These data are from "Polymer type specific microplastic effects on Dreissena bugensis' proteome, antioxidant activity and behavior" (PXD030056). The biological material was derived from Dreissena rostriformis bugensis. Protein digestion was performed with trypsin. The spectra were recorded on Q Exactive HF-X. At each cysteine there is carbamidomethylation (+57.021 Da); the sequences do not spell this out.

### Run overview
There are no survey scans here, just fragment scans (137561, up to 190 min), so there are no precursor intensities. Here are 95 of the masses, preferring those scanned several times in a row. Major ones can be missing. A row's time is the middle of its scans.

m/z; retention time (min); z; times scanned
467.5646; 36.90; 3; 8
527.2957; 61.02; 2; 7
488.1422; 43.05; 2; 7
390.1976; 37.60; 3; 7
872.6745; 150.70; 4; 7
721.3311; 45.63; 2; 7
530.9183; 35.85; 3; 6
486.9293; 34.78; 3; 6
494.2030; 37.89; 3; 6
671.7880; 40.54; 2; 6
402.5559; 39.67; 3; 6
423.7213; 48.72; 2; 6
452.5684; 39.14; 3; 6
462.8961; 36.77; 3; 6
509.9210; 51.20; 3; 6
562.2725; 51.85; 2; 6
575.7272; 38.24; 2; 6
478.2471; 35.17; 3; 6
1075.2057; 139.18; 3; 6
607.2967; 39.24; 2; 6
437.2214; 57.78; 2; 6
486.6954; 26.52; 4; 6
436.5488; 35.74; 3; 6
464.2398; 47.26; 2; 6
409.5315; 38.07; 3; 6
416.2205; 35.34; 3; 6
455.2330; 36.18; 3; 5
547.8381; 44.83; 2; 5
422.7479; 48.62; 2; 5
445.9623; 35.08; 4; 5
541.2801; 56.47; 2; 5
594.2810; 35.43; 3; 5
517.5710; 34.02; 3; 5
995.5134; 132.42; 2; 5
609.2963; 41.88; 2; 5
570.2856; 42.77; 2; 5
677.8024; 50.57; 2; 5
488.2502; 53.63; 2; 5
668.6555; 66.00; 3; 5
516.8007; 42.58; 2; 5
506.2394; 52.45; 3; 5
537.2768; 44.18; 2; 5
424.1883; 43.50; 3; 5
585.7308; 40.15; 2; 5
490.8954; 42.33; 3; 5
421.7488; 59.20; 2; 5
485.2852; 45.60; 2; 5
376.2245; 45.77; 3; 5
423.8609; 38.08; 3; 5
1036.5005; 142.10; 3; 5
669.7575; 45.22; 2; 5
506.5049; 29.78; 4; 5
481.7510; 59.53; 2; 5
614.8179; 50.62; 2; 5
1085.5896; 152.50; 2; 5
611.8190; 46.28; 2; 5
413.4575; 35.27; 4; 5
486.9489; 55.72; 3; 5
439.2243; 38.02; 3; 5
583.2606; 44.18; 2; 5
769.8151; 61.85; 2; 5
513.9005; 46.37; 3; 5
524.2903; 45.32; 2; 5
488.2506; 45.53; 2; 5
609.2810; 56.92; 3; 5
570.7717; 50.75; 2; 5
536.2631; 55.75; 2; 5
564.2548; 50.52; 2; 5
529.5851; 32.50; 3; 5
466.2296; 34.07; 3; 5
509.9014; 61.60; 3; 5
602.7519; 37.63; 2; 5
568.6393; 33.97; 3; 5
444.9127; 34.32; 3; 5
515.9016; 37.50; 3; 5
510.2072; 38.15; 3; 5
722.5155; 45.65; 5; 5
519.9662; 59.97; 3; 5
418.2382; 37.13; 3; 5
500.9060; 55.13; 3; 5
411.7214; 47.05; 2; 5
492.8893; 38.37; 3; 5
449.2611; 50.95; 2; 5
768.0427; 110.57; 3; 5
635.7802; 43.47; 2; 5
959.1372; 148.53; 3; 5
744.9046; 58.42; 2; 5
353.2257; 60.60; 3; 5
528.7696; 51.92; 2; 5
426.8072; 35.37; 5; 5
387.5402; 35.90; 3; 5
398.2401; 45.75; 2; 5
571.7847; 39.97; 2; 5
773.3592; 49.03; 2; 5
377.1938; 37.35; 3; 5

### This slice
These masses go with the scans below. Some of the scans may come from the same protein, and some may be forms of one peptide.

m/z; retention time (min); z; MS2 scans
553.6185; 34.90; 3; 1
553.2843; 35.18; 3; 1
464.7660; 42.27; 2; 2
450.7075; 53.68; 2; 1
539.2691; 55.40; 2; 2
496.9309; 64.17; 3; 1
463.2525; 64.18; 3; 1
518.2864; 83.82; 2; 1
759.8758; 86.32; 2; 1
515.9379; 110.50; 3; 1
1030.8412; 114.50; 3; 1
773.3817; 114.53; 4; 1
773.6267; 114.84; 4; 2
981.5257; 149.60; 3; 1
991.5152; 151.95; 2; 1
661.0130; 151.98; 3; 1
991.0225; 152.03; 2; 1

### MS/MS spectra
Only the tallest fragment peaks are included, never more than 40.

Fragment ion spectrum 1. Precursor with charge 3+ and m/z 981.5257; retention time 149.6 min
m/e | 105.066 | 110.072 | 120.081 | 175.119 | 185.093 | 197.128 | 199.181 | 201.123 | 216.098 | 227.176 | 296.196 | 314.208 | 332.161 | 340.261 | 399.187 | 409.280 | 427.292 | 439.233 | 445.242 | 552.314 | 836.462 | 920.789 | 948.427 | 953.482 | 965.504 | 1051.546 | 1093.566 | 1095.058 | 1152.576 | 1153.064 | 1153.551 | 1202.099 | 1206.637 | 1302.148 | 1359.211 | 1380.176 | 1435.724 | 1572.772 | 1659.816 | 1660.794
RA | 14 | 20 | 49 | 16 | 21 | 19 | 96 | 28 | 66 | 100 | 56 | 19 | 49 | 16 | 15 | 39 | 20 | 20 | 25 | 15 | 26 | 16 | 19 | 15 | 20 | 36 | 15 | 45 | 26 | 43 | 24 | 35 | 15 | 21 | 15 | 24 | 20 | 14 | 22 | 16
Proposed peptides:
#1 LILSLVDSPVVFSHNDLQEGNILYT[+27.9949]K 85%
#2 none of these 15%
Fragment assignments:
b2 227.18
a2 199.18
F immonium 120.08
y19^2 1095.06
b4-18 409.28
y18^2 1051.55
y21^2 1202.10
internal-LS 201.12
y7 836.46
y20^2 1152.58
y14 1659.82
internal-SP 185.09
y23^2 1302.15
y12 1435.72
H immonium 110.07
b4 427.29
y8 965.50
internal-ILS 314.21
internal-PV 197.13
b3 340.26
y9 1093.57
y10 1206.64
y16^2 953.48
y4 552.31
y13 1572.77

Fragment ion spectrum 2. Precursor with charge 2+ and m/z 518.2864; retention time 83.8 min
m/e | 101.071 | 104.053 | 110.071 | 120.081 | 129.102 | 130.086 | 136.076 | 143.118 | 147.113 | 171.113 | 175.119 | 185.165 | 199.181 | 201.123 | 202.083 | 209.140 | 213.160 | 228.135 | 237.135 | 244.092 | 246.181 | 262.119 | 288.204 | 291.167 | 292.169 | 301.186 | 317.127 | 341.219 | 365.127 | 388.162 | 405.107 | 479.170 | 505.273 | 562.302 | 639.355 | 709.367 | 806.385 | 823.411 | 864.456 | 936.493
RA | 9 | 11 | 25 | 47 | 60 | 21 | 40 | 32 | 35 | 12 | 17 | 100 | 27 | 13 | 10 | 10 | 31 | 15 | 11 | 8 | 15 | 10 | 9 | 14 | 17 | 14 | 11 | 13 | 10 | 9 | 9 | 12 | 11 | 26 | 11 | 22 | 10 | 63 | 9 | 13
Proposed peptides:
#1 VLNFGCVVK 99%
Fragment assignments:
a2 185.17
y7 823.41
y1-18 129.10
F immonium 120.08
y1 147.11
b2 213.16
y5 562.30
y6 709.37
y1-17 130.09
y2 246.18
internal-LN 228.14
y8 936.49
internal-NFGC 479.17
y4 505.27
internal-GCV 317.13
internal-NF 262.12
internal-FGC 365.13
y7-17 806.39

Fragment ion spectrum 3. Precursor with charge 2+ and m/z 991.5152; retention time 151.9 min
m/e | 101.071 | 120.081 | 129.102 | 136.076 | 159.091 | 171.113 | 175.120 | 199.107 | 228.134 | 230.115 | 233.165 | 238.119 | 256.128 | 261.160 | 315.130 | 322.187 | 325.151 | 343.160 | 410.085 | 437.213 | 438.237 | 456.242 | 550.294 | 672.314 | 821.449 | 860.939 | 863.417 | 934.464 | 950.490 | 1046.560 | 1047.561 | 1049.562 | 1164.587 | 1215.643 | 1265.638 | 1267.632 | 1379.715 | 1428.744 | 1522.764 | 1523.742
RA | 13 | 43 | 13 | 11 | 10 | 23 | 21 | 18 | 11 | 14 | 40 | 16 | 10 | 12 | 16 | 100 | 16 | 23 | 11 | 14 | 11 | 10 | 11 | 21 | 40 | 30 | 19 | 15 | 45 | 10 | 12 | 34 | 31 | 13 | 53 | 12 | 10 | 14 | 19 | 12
Proposed peptides:
#1 FIPTGSLTDVEGTILDFR via the M+1 peak 99%
Fragment assignments:
y2 322.19
y11 1265.64
y8 950.49
F immonium 120.08
a2 233.17
y7 821.45
y9 1049.56
y10 1164.59
y16^2 860.94
internal-PTGS 343.16
internal-PT-28 171.11
y1 175.12
y14 1522.76
internal-PT 199.11
internal-PTG-18 238.12
y3 437.21
b2 261.16
y4 550.29
internal-PTG 256.13
internal-PTGSL 456.24

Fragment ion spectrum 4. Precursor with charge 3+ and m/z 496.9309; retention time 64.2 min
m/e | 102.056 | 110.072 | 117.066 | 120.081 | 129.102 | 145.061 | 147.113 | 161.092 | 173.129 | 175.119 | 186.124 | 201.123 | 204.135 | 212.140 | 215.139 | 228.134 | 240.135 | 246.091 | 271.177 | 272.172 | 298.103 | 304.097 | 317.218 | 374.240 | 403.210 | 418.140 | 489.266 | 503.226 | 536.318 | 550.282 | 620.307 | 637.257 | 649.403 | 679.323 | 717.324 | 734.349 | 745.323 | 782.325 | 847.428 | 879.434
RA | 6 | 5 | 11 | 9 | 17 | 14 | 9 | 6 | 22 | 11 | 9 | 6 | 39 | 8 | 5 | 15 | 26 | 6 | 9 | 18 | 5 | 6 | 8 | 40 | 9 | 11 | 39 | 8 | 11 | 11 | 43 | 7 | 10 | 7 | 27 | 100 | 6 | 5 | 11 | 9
Proposed peptides:
#1 TSDGKDVHIFTLR 90%
Fragment assignments:
y1 175.12
y4 536.32
y5 649.40
y3-18^2 186.12
F immonium 120.08
y2-17 271.18
a2 161.09
H immonium 110.07
Probably mixed in: GSINMDGLGK, 2+, precursor 496.25. Ions: b2 145.06, y1 147.11, y2 204.14, y3 317.22, y4 374.24, y5 489.27, b5 503.23, y6 620.31, y7 734.35, y8 847.43

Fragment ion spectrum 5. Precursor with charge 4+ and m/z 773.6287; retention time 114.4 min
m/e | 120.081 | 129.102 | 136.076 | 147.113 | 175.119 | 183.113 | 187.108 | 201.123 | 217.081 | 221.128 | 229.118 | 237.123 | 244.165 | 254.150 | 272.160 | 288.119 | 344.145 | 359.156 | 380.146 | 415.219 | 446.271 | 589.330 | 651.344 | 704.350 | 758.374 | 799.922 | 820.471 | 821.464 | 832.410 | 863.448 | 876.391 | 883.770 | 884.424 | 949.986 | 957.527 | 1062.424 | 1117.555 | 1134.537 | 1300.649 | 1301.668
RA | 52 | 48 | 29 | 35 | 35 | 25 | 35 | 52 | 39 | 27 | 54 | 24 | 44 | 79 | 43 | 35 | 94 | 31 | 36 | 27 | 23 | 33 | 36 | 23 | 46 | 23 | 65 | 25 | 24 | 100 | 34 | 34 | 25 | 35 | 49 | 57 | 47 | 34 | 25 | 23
Proposed peptides:
#1 LDDVTYDVSKNDPLGNNLCHGGFIGLTR via the M+1 peak 85%
#2 none of these 15%
Fragment assignments:
y16^2 863.45
b3 344.15
internal-GLT-18 254.15
y8 820.47
b2 229.12
F immonium 120.08
a2 201.12
y9 957.53
y10 1117.56
y14^2 758.37
internal-GLT 272.16
internal-TYD 380.15
y1 175.12
internal-VS 187.11
Y immonium 136.08
y4 446.27

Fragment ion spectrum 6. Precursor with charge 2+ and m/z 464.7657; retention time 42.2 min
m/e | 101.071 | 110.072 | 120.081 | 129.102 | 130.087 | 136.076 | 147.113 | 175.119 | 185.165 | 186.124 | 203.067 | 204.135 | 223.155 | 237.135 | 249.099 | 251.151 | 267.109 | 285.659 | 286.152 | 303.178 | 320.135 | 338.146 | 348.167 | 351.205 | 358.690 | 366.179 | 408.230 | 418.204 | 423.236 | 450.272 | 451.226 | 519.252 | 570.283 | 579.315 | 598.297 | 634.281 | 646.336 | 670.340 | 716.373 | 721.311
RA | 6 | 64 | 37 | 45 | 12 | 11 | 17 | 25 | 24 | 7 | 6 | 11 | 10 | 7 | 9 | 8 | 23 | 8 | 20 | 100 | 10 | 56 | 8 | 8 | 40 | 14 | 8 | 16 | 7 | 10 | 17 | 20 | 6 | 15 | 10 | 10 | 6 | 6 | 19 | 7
Proposed peptides:
#1 IVHEVFGK 99%
Fragment assignments:
H immonium 110.07
y1-18 129.10
y6^2 358.69
F immonium 120.08
a2 185.17
y6 716.37
y1 147.11
y5 579.32
internal-VHE 366.18
y1-17 130.09
y2 204.14
y4 450.27
internal-VHE-18 348.17
y3 351.21
y2-18 186.12
Probably mixed in: AEHIFASDTDQR, 3+, precursor 463.88. Ions: y1 175.12, y2 303.18, b3 338.15, y3 418.20, y4 519.25, b5 598.30, y5 634.28, y6 721.31

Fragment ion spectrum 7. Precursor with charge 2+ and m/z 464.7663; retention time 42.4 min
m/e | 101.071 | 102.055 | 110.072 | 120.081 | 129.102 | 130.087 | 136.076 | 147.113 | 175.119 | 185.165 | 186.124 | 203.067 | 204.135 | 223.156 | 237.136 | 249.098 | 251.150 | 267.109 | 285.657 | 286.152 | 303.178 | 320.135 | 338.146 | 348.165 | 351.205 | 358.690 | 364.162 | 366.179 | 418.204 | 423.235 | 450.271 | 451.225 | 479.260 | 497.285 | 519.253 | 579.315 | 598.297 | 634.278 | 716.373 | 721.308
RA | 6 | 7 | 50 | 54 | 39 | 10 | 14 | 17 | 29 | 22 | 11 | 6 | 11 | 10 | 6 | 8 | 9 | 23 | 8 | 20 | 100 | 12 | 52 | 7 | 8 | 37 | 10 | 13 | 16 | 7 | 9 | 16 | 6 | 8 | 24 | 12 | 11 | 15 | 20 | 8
Same precursor as scan 6 and at about the same time. Recurring here: that scan's y1, y2, y3, y4, y5, y6 and y6^2.
Proposed peptides:
#1 IVHEVFGK 99%
Fragment assignments:
F immonium 120.08
H immonium 110.07
y1-18 129.10
y6^2 358.69
a2 185.17
y6 716.37
y1 147.11
internal-VHE 366.18
y5 579.32
y2 204.14
y2-18 186.12
y1-17 130.09
y4 450.27
y3 351.21
E immonium 102.06
internal-VHE-18 348.17
b4 479.26
Probably mixed in: AEHIFASDTDQR, 3+, precursor 463.88. Ions: y1 175.12, y2 303.18, b3 338.15, y3 418.20, y4 519.25, b5 598.30, y5 634.28, y6 721.31

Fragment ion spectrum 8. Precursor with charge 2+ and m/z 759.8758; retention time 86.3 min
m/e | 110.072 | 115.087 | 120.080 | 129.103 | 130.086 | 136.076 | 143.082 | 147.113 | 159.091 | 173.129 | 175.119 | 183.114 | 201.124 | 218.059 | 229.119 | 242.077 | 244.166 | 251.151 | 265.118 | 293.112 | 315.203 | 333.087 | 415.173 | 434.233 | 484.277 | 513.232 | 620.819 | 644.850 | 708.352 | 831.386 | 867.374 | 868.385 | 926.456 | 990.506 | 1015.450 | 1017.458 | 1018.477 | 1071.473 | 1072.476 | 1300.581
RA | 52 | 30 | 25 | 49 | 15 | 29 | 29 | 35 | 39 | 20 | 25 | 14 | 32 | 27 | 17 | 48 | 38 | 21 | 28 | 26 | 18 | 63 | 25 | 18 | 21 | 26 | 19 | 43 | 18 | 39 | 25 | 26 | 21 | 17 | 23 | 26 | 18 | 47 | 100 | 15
Proposed peptides:
#1 NYHLEEELETLK via the M+1 peak 65%
#2 none of these 35%
Fragment assignments:
H immonium 110.07
y1-18 129.10
y1 147.11
Y immonium 136.08
b3 415.17
y10^2 620.82
y8 990.51
y1-17 130.09

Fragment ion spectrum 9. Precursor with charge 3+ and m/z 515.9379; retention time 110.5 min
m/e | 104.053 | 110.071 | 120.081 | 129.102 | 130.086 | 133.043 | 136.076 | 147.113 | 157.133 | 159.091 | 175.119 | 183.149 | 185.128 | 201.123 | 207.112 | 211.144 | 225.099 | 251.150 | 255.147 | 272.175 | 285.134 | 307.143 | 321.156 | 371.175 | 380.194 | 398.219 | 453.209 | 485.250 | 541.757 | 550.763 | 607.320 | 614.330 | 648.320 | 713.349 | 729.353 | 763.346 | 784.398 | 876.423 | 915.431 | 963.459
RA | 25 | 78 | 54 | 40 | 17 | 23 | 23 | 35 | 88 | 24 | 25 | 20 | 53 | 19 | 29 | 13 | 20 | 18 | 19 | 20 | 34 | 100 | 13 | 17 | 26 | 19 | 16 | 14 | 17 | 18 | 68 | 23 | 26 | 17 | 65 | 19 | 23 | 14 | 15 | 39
Proposed peptides:
#1 LALFHSLDMPLCK via the M+1 peak 99%
Fragment assignments:
y2 307.14
a2 157.13
H immonium 110.07
F immonium 120.08
b2 185.13
y1-18 129.10
y8 963.46
y1 147.11
internal-FH 285.13
y5 648.32
M immonium 104.05
C(cam) immonium 133.04
internal-HS 225.10
internal-PL-28 183.15
internal-LFH 398.22
internal-SL 201.12
y6 763.35
y9^2 550.76
y9-18^2 541.76
y1-17 130.09
internal-PLC 371.18
internal-HSLD 453.21
internal-LFHS 485.25
y7 876.42
internal-PL 211.14

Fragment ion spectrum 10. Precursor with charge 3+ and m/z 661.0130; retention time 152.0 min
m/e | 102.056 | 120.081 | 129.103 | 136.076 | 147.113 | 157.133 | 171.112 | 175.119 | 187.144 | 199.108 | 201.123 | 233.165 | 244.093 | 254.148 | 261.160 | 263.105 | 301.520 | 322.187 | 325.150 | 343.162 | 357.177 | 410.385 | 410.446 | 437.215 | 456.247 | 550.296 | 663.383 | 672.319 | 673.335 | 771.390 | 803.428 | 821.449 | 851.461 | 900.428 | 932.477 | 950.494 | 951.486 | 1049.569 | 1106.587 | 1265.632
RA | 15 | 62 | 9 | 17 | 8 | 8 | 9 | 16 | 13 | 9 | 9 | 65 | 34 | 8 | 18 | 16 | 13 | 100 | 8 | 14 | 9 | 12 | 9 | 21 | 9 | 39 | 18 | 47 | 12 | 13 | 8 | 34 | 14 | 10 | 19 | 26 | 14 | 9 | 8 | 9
Proposed peptides:
#1 FIPTGSLTDVEGTILDFR 99%
Fragment assignments:
y2 322.19
a2 233.17
F immonium 120.08
y4 550.30
y7 821.45
y8 950.49
y3 437.22
b9 932.48
b2 261.16
y5 663.38
internal-DF 263.11
y1 175.12
E immonium 102.06
internal-PTGS 343.16
internal-PT-28 171.11
internal-PTGSL 456.25
internal-SL 201.12
y11 1265.63
y9 1049.57
internal-PT 199.11

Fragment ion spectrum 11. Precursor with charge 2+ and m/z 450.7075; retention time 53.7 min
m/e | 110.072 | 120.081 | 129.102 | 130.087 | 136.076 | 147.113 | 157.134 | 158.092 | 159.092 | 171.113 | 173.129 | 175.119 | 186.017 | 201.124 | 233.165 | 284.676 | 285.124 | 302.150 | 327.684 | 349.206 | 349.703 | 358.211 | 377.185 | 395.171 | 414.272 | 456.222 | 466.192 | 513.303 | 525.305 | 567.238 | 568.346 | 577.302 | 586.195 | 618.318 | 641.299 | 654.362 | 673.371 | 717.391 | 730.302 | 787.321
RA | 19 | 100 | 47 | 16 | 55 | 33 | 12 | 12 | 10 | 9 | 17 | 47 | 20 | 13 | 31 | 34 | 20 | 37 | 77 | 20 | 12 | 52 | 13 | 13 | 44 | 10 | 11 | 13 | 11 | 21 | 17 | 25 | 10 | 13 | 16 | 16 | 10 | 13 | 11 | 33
Proposed peptides:
#1 LGYTMCR 99%
Fragment assignments:
Y immonium 136.08
y1 175.12
y6 787.32
y4 567.24
y1-17 158.09
y5 730.30
y3 466.19
b2 171.11

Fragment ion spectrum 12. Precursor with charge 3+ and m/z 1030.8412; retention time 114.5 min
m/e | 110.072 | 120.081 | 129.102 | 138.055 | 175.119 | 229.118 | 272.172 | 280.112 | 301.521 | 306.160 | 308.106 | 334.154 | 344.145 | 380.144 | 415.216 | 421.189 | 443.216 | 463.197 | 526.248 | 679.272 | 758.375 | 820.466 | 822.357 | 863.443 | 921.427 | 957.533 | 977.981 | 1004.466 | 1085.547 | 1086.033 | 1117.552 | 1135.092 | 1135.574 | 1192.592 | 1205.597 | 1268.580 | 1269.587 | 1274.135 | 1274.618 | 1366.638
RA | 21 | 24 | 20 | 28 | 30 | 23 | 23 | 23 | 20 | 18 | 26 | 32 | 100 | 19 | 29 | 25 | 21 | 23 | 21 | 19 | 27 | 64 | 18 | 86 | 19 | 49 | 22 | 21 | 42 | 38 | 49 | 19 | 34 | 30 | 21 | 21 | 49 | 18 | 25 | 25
Proposed peptides:
#1 LDDVTYDVSKNDPLGNNLCHGGFIGLTR 99%
Fragment assignments:
b3 344.15
y16^2 863.44
y8 820.47
y9 957.53
y10 1117.55
y20^2 1085.55
y1 175.12
y22^2 1192.59
a4 415.22
y14^2 758.38
F immonium 120.08
b2 229.12
y18^2 977.98
b4 443.22
H immonium 110.07
b5-18 526.25
y21^2 1135.09
internal-TYD 380.14
b8 921.43
y23^2 1274.14
b7 822.36

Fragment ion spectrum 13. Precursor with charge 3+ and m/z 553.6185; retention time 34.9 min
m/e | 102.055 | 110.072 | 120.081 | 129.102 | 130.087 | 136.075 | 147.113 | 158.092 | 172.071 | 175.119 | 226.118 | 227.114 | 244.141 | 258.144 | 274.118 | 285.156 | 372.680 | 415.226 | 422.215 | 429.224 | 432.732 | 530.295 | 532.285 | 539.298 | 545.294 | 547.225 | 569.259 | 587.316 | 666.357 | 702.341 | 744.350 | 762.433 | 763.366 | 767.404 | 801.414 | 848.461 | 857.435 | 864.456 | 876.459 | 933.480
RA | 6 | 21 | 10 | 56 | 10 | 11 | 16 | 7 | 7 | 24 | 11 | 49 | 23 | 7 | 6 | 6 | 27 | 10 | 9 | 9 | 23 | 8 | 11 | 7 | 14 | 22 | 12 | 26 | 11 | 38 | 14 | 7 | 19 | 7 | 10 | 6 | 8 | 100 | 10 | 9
Proposed peptides:
#1 NGLHHANLVDGPTGQK via the M+1 peak 99%
Fragment assignments:
y1-18 129.10
y7 702.34
b7^2 372.68
y6 587.32
H immonium 110.07
y1 147.11
b7 744.35
y1-17 130.09
y8 801.41
y4-18 415.23
b8^2 429.22
b4 422.22
y5 530.30
b8 857.44
y2-17 258.14
b2 172.07
b3 285.16

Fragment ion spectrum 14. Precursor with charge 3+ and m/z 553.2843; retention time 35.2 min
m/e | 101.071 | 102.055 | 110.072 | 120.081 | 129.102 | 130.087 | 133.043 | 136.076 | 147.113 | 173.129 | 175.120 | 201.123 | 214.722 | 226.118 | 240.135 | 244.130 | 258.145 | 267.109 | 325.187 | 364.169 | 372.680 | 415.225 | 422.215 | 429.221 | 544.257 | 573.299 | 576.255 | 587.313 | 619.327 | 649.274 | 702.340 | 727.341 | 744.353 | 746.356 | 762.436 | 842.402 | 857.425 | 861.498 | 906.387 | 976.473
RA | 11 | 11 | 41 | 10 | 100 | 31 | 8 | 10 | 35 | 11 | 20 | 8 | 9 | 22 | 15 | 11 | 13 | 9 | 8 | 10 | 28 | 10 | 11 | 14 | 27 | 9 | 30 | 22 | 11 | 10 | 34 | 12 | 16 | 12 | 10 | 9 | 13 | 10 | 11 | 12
Proposed peptides:
#1 NGLHHANLVDGPTGQK 90%
Fragment assignments:
y1-18 129.10
H immonium 110.07
y1 147.11
y7 702.34
y1-17 130.09
b7^2 372.68
y6 587.31
b7 744.35
b8^2 429.22
y2-17 258.15
b4 422.22
Q immonium 101.07
b7-17^2 364.17
y4-18 415.23

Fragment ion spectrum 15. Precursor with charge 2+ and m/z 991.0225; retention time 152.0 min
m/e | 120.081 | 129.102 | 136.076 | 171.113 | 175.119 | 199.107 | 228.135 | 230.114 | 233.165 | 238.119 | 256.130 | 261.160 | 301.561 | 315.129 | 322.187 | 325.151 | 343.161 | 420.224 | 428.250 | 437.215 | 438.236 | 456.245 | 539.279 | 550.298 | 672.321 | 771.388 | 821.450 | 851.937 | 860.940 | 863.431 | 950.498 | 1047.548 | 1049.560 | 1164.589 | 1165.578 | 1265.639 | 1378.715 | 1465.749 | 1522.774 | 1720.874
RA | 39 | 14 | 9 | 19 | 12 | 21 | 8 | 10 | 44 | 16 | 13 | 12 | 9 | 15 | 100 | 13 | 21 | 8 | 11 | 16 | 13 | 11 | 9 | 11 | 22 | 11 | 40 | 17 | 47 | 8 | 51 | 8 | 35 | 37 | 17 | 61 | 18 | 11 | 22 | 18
The same neutral mass as scan 10, in a different charge state and at about the same time. Shared peaks include that scan's y1, y2, y3, y4, y7, y8, y9 and y11.
Proposed peptides:
#1 FIPTGSLTDVEGTILDFR 99%
Fragment assignments:
y2 322.19
y11 1265.64
y8 950.50
y16^2 860.94
a2 233.17
y7 821.45
F immonium 120.08
y10 1164.59
y9 1049.56
y14 1522.77
internal-PT 199.11
internal-PTGS 343.16
internal-PT-28 171.11
y16 1720.87
y12 1378.72
y16-18^2 851.94
y3 437.22
internal-PTG-18 238.12
internal-PTG 256.13
b2 261.16
y1 175.12
y4 550.30
y13 1465.75
internal-PTGSL 456.25

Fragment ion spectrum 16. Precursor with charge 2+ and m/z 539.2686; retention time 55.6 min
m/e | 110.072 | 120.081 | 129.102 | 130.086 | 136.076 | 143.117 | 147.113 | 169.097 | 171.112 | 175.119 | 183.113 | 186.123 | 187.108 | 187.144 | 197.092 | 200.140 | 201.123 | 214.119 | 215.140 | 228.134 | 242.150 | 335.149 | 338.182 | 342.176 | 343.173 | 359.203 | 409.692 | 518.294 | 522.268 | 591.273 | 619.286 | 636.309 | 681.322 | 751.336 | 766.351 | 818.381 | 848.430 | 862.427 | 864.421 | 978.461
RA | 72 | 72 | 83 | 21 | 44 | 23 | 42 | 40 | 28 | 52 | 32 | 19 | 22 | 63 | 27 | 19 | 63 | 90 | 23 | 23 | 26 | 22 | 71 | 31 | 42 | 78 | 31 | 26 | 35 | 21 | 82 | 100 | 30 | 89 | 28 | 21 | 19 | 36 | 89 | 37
Proposed peptides:
#1 VNLDNYPSR 99%
Fragment assignments:
y5 636.31
b2 214.12
y6 751.34
y7 864.42
y5-17 619.29
y3 359.20
y1 175.12
Y immonium 136.08
y8 978.46
y4 522.27
y3-17 342.18
b2-17 197.09
internal-NL 228.13
a2 186.12
internal-NL-28 200.14

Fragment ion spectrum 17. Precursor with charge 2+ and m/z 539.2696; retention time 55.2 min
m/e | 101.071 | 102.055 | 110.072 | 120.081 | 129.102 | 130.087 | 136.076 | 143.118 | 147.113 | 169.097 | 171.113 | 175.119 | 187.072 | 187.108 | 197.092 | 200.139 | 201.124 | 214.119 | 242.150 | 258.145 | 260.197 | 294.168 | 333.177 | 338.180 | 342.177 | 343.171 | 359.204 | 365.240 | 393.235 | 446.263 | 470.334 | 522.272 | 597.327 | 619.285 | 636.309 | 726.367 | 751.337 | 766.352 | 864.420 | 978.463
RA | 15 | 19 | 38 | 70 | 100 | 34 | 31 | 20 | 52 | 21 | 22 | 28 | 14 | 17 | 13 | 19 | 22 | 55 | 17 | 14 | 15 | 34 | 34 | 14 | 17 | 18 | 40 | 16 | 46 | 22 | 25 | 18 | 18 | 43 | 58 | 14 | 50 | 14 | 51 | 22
The same precursor as scan 16 and at about the same time. Recurring here: that scan's b2, y1, y3, y4, y5, y6, y7 and y8.
Proposed peptides:
#1 VNLDNYPSR 99%
Fragment assignments:
y5 636.31
b2 214.12
y7 864.42
y6 751.34
y5-17 619.29
y3 359.20
Y immonium 136.08
y1 175.12
y8 978.46
y4 522.27
y3-17 342.18
b2-17 197.09
Probably mixed in: RHVFGESDQLIGEK, 3+, precursor 538.94. Ions: y1 147.11, b2 294.17, y3 333.18, b3 393.24, y4 446.26, b5 597.33, b6 726.37

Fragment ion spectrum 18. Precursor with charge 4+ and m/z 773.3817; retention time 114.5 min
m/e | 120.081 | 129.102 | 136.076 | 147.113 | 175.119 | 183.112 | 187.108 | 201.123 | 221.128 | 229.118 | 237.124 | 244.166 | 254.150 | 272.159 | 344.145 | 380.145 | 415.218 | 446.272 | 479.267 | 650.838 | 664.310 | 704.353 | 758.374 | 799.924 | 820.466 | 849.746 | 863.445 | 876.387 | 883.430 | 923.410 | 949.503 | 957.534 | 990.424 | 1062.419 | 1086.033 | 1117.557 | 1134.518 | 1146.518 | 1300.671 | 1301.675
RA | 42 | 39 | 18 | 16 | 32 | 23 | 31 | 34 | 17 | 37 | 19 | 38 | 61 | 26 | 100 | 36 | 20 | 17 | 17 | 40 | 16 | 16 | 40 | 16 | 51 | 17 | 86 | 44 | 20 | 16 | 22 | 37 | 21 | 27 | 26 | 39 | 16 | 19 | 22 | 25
The same neutral mass as scan 12, in a different charge state and at about the same time. Recurring here: that scan's b2, b3, y1, y8, y9, y10, y14^2 and y16^2.
Proposed peptides:
#1 LDDVTYDVSKNDPLGNNLCHGGFIGLTR 90%
Fragment assignments:
b3 344.15
y16^2 863.45
internal-GLT-18 254.15
y8 820.47
F immonium 120.08
y14^2 758.37
y10 1117.56
y9 957.53
b2 229.12
internal-TYD 380.15
a2 201.12
y1 175.12
internal-VS 187.11
internal-GLT 272.16
y24^3 883.43
Y immonium 136.08
y23^3 849.75
y4 446.27
y9^2 479.27

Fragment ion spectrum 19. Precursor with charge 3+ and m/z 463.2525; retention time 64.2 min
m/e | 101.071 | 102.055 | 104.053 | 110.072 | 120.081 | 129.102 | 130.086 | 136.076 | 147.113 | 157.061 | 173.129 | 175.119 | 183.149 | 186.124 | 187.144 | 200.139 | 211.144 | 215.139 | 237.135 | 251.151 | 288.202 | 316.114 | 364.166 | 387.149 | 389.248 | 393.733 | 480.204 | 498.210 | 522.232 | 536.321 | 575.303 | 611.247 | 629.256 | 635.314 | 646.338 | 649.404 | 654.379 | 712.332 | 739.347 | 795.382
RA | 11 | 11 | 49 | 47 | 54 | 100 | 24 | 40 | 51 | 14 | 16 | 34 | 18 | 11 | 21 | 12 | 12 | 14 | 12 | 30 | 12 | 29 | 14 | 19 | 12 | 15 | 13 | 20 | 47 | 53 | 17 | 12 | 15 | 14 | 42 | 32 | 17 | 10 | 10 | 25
Against scan 4, this peptide measures about 101.04 Da lighter. Recurring here: that scan's y1, y4 and y5.
Proposed peptides:
#1 SDGKDVHIFTLR 90%
Fragment assignments:
F immonium 120.08
y4 536.32
H immonium 110.07
y1 175.12
y5 649.40
y6^2 393.73
y3 389.25
y2 288.20
y3-18^2 186.12
b7 739.35

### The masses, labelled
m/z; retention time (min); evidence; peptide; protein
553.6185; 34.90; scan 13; NGLHHANLVDGPTGQK via the M+1 peak; Aldose 1-epimerase (A0A9D4R3K1)
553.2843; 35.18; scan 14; NGLHHANLVDGPTGQK; Aldose 1-epimerase (A0A9D4R3K1)
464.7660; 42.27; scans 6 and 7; IVHEVFGK; Aldose 1-epimerase (A0A9D4R3K1)
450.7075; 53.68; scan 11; LGYTMCR; Choline kinase alpha (A0A9D4N655)
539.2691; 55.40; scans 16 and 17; VNLDNYPSR; Choline kinase alpha (A0A9D4N655)
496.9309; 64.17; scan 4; TSDGKDVHIFTLR; Aldose 1-epimerase (A0A9D4R3K1)
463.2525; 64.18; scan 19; SDGKDVHIFTLR; Aldose 1-epimerase (A0A9D4R3K1)
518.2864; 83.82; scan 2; VLNFGCVVK; Aldose 1-epimerase (A0A9D4R3K1)
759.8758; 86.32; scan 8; NYHLEEELETLK via the M+1 peak (uncertain); Choline kinase alpha (A0A9D4N655), if the peptide is right
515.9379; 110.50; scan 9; LALFHSLDMPLCK via the M+1 peak; Choline kinase alpha (A0A9D4N655)
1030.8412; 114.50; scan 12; LDDVTYDVSKNDPLGNNLCHGGFIGLTR; Aldose 1-epimerase (A0A9D4R3K1)
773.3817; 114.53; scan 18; LDDVTYDVSKNDPLGNNLCHGGFIGLTR; Aldose 1-epimerase (A0A9D4R3K1)
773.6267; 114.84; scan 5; LDDVTYDVSKNDPLGNNLCHGGFIGLTR via the M+1 peak; Aldose 1-epimerase (A0A9D4R3K1)
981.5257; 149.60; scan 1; LILSLVDSPVVFSHNDLQEGNILYT[+27.9949]K; Choline kinase alpha (A0A9D4N655)
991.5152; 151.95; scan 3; FIPTGSLTDVEGTILDFR via the M+1 peak; Aldose 1-epimerase (A0A9D4R3K1)
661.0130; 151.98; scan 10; FIPTGSLTDVEGTILDFR; Aldose 1-epimerase (A0A9D4R3K1)
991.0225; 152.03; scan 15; FIPTGSLTDVEGTILDFR; Aldose 1-epimerase (A0A9D4R3K1)

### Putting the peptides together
- Scans 1, 9, 11, 16 and 17: 4 peptides of Choline kinase alpha (DPMN_011444, A0A9D4N655, Dreissena polymorpha). These scans cover residues 12-18, 135-147, 196-221 and 264-272 of its 367 residues. Scan 8 may belong here too.
- Scans 2, 3, 4, 5, 6, 7, 10, 12, 13, 14, 15, 18 and 19: 7 peptides of Aldose 1-epimerase (DPMN_096336, A0A9D4R3K1, Dreissena polymorpha). These scans cover residues 6-26, 34-42, 91-118, 212-229 and 245-260 of its 354 residues.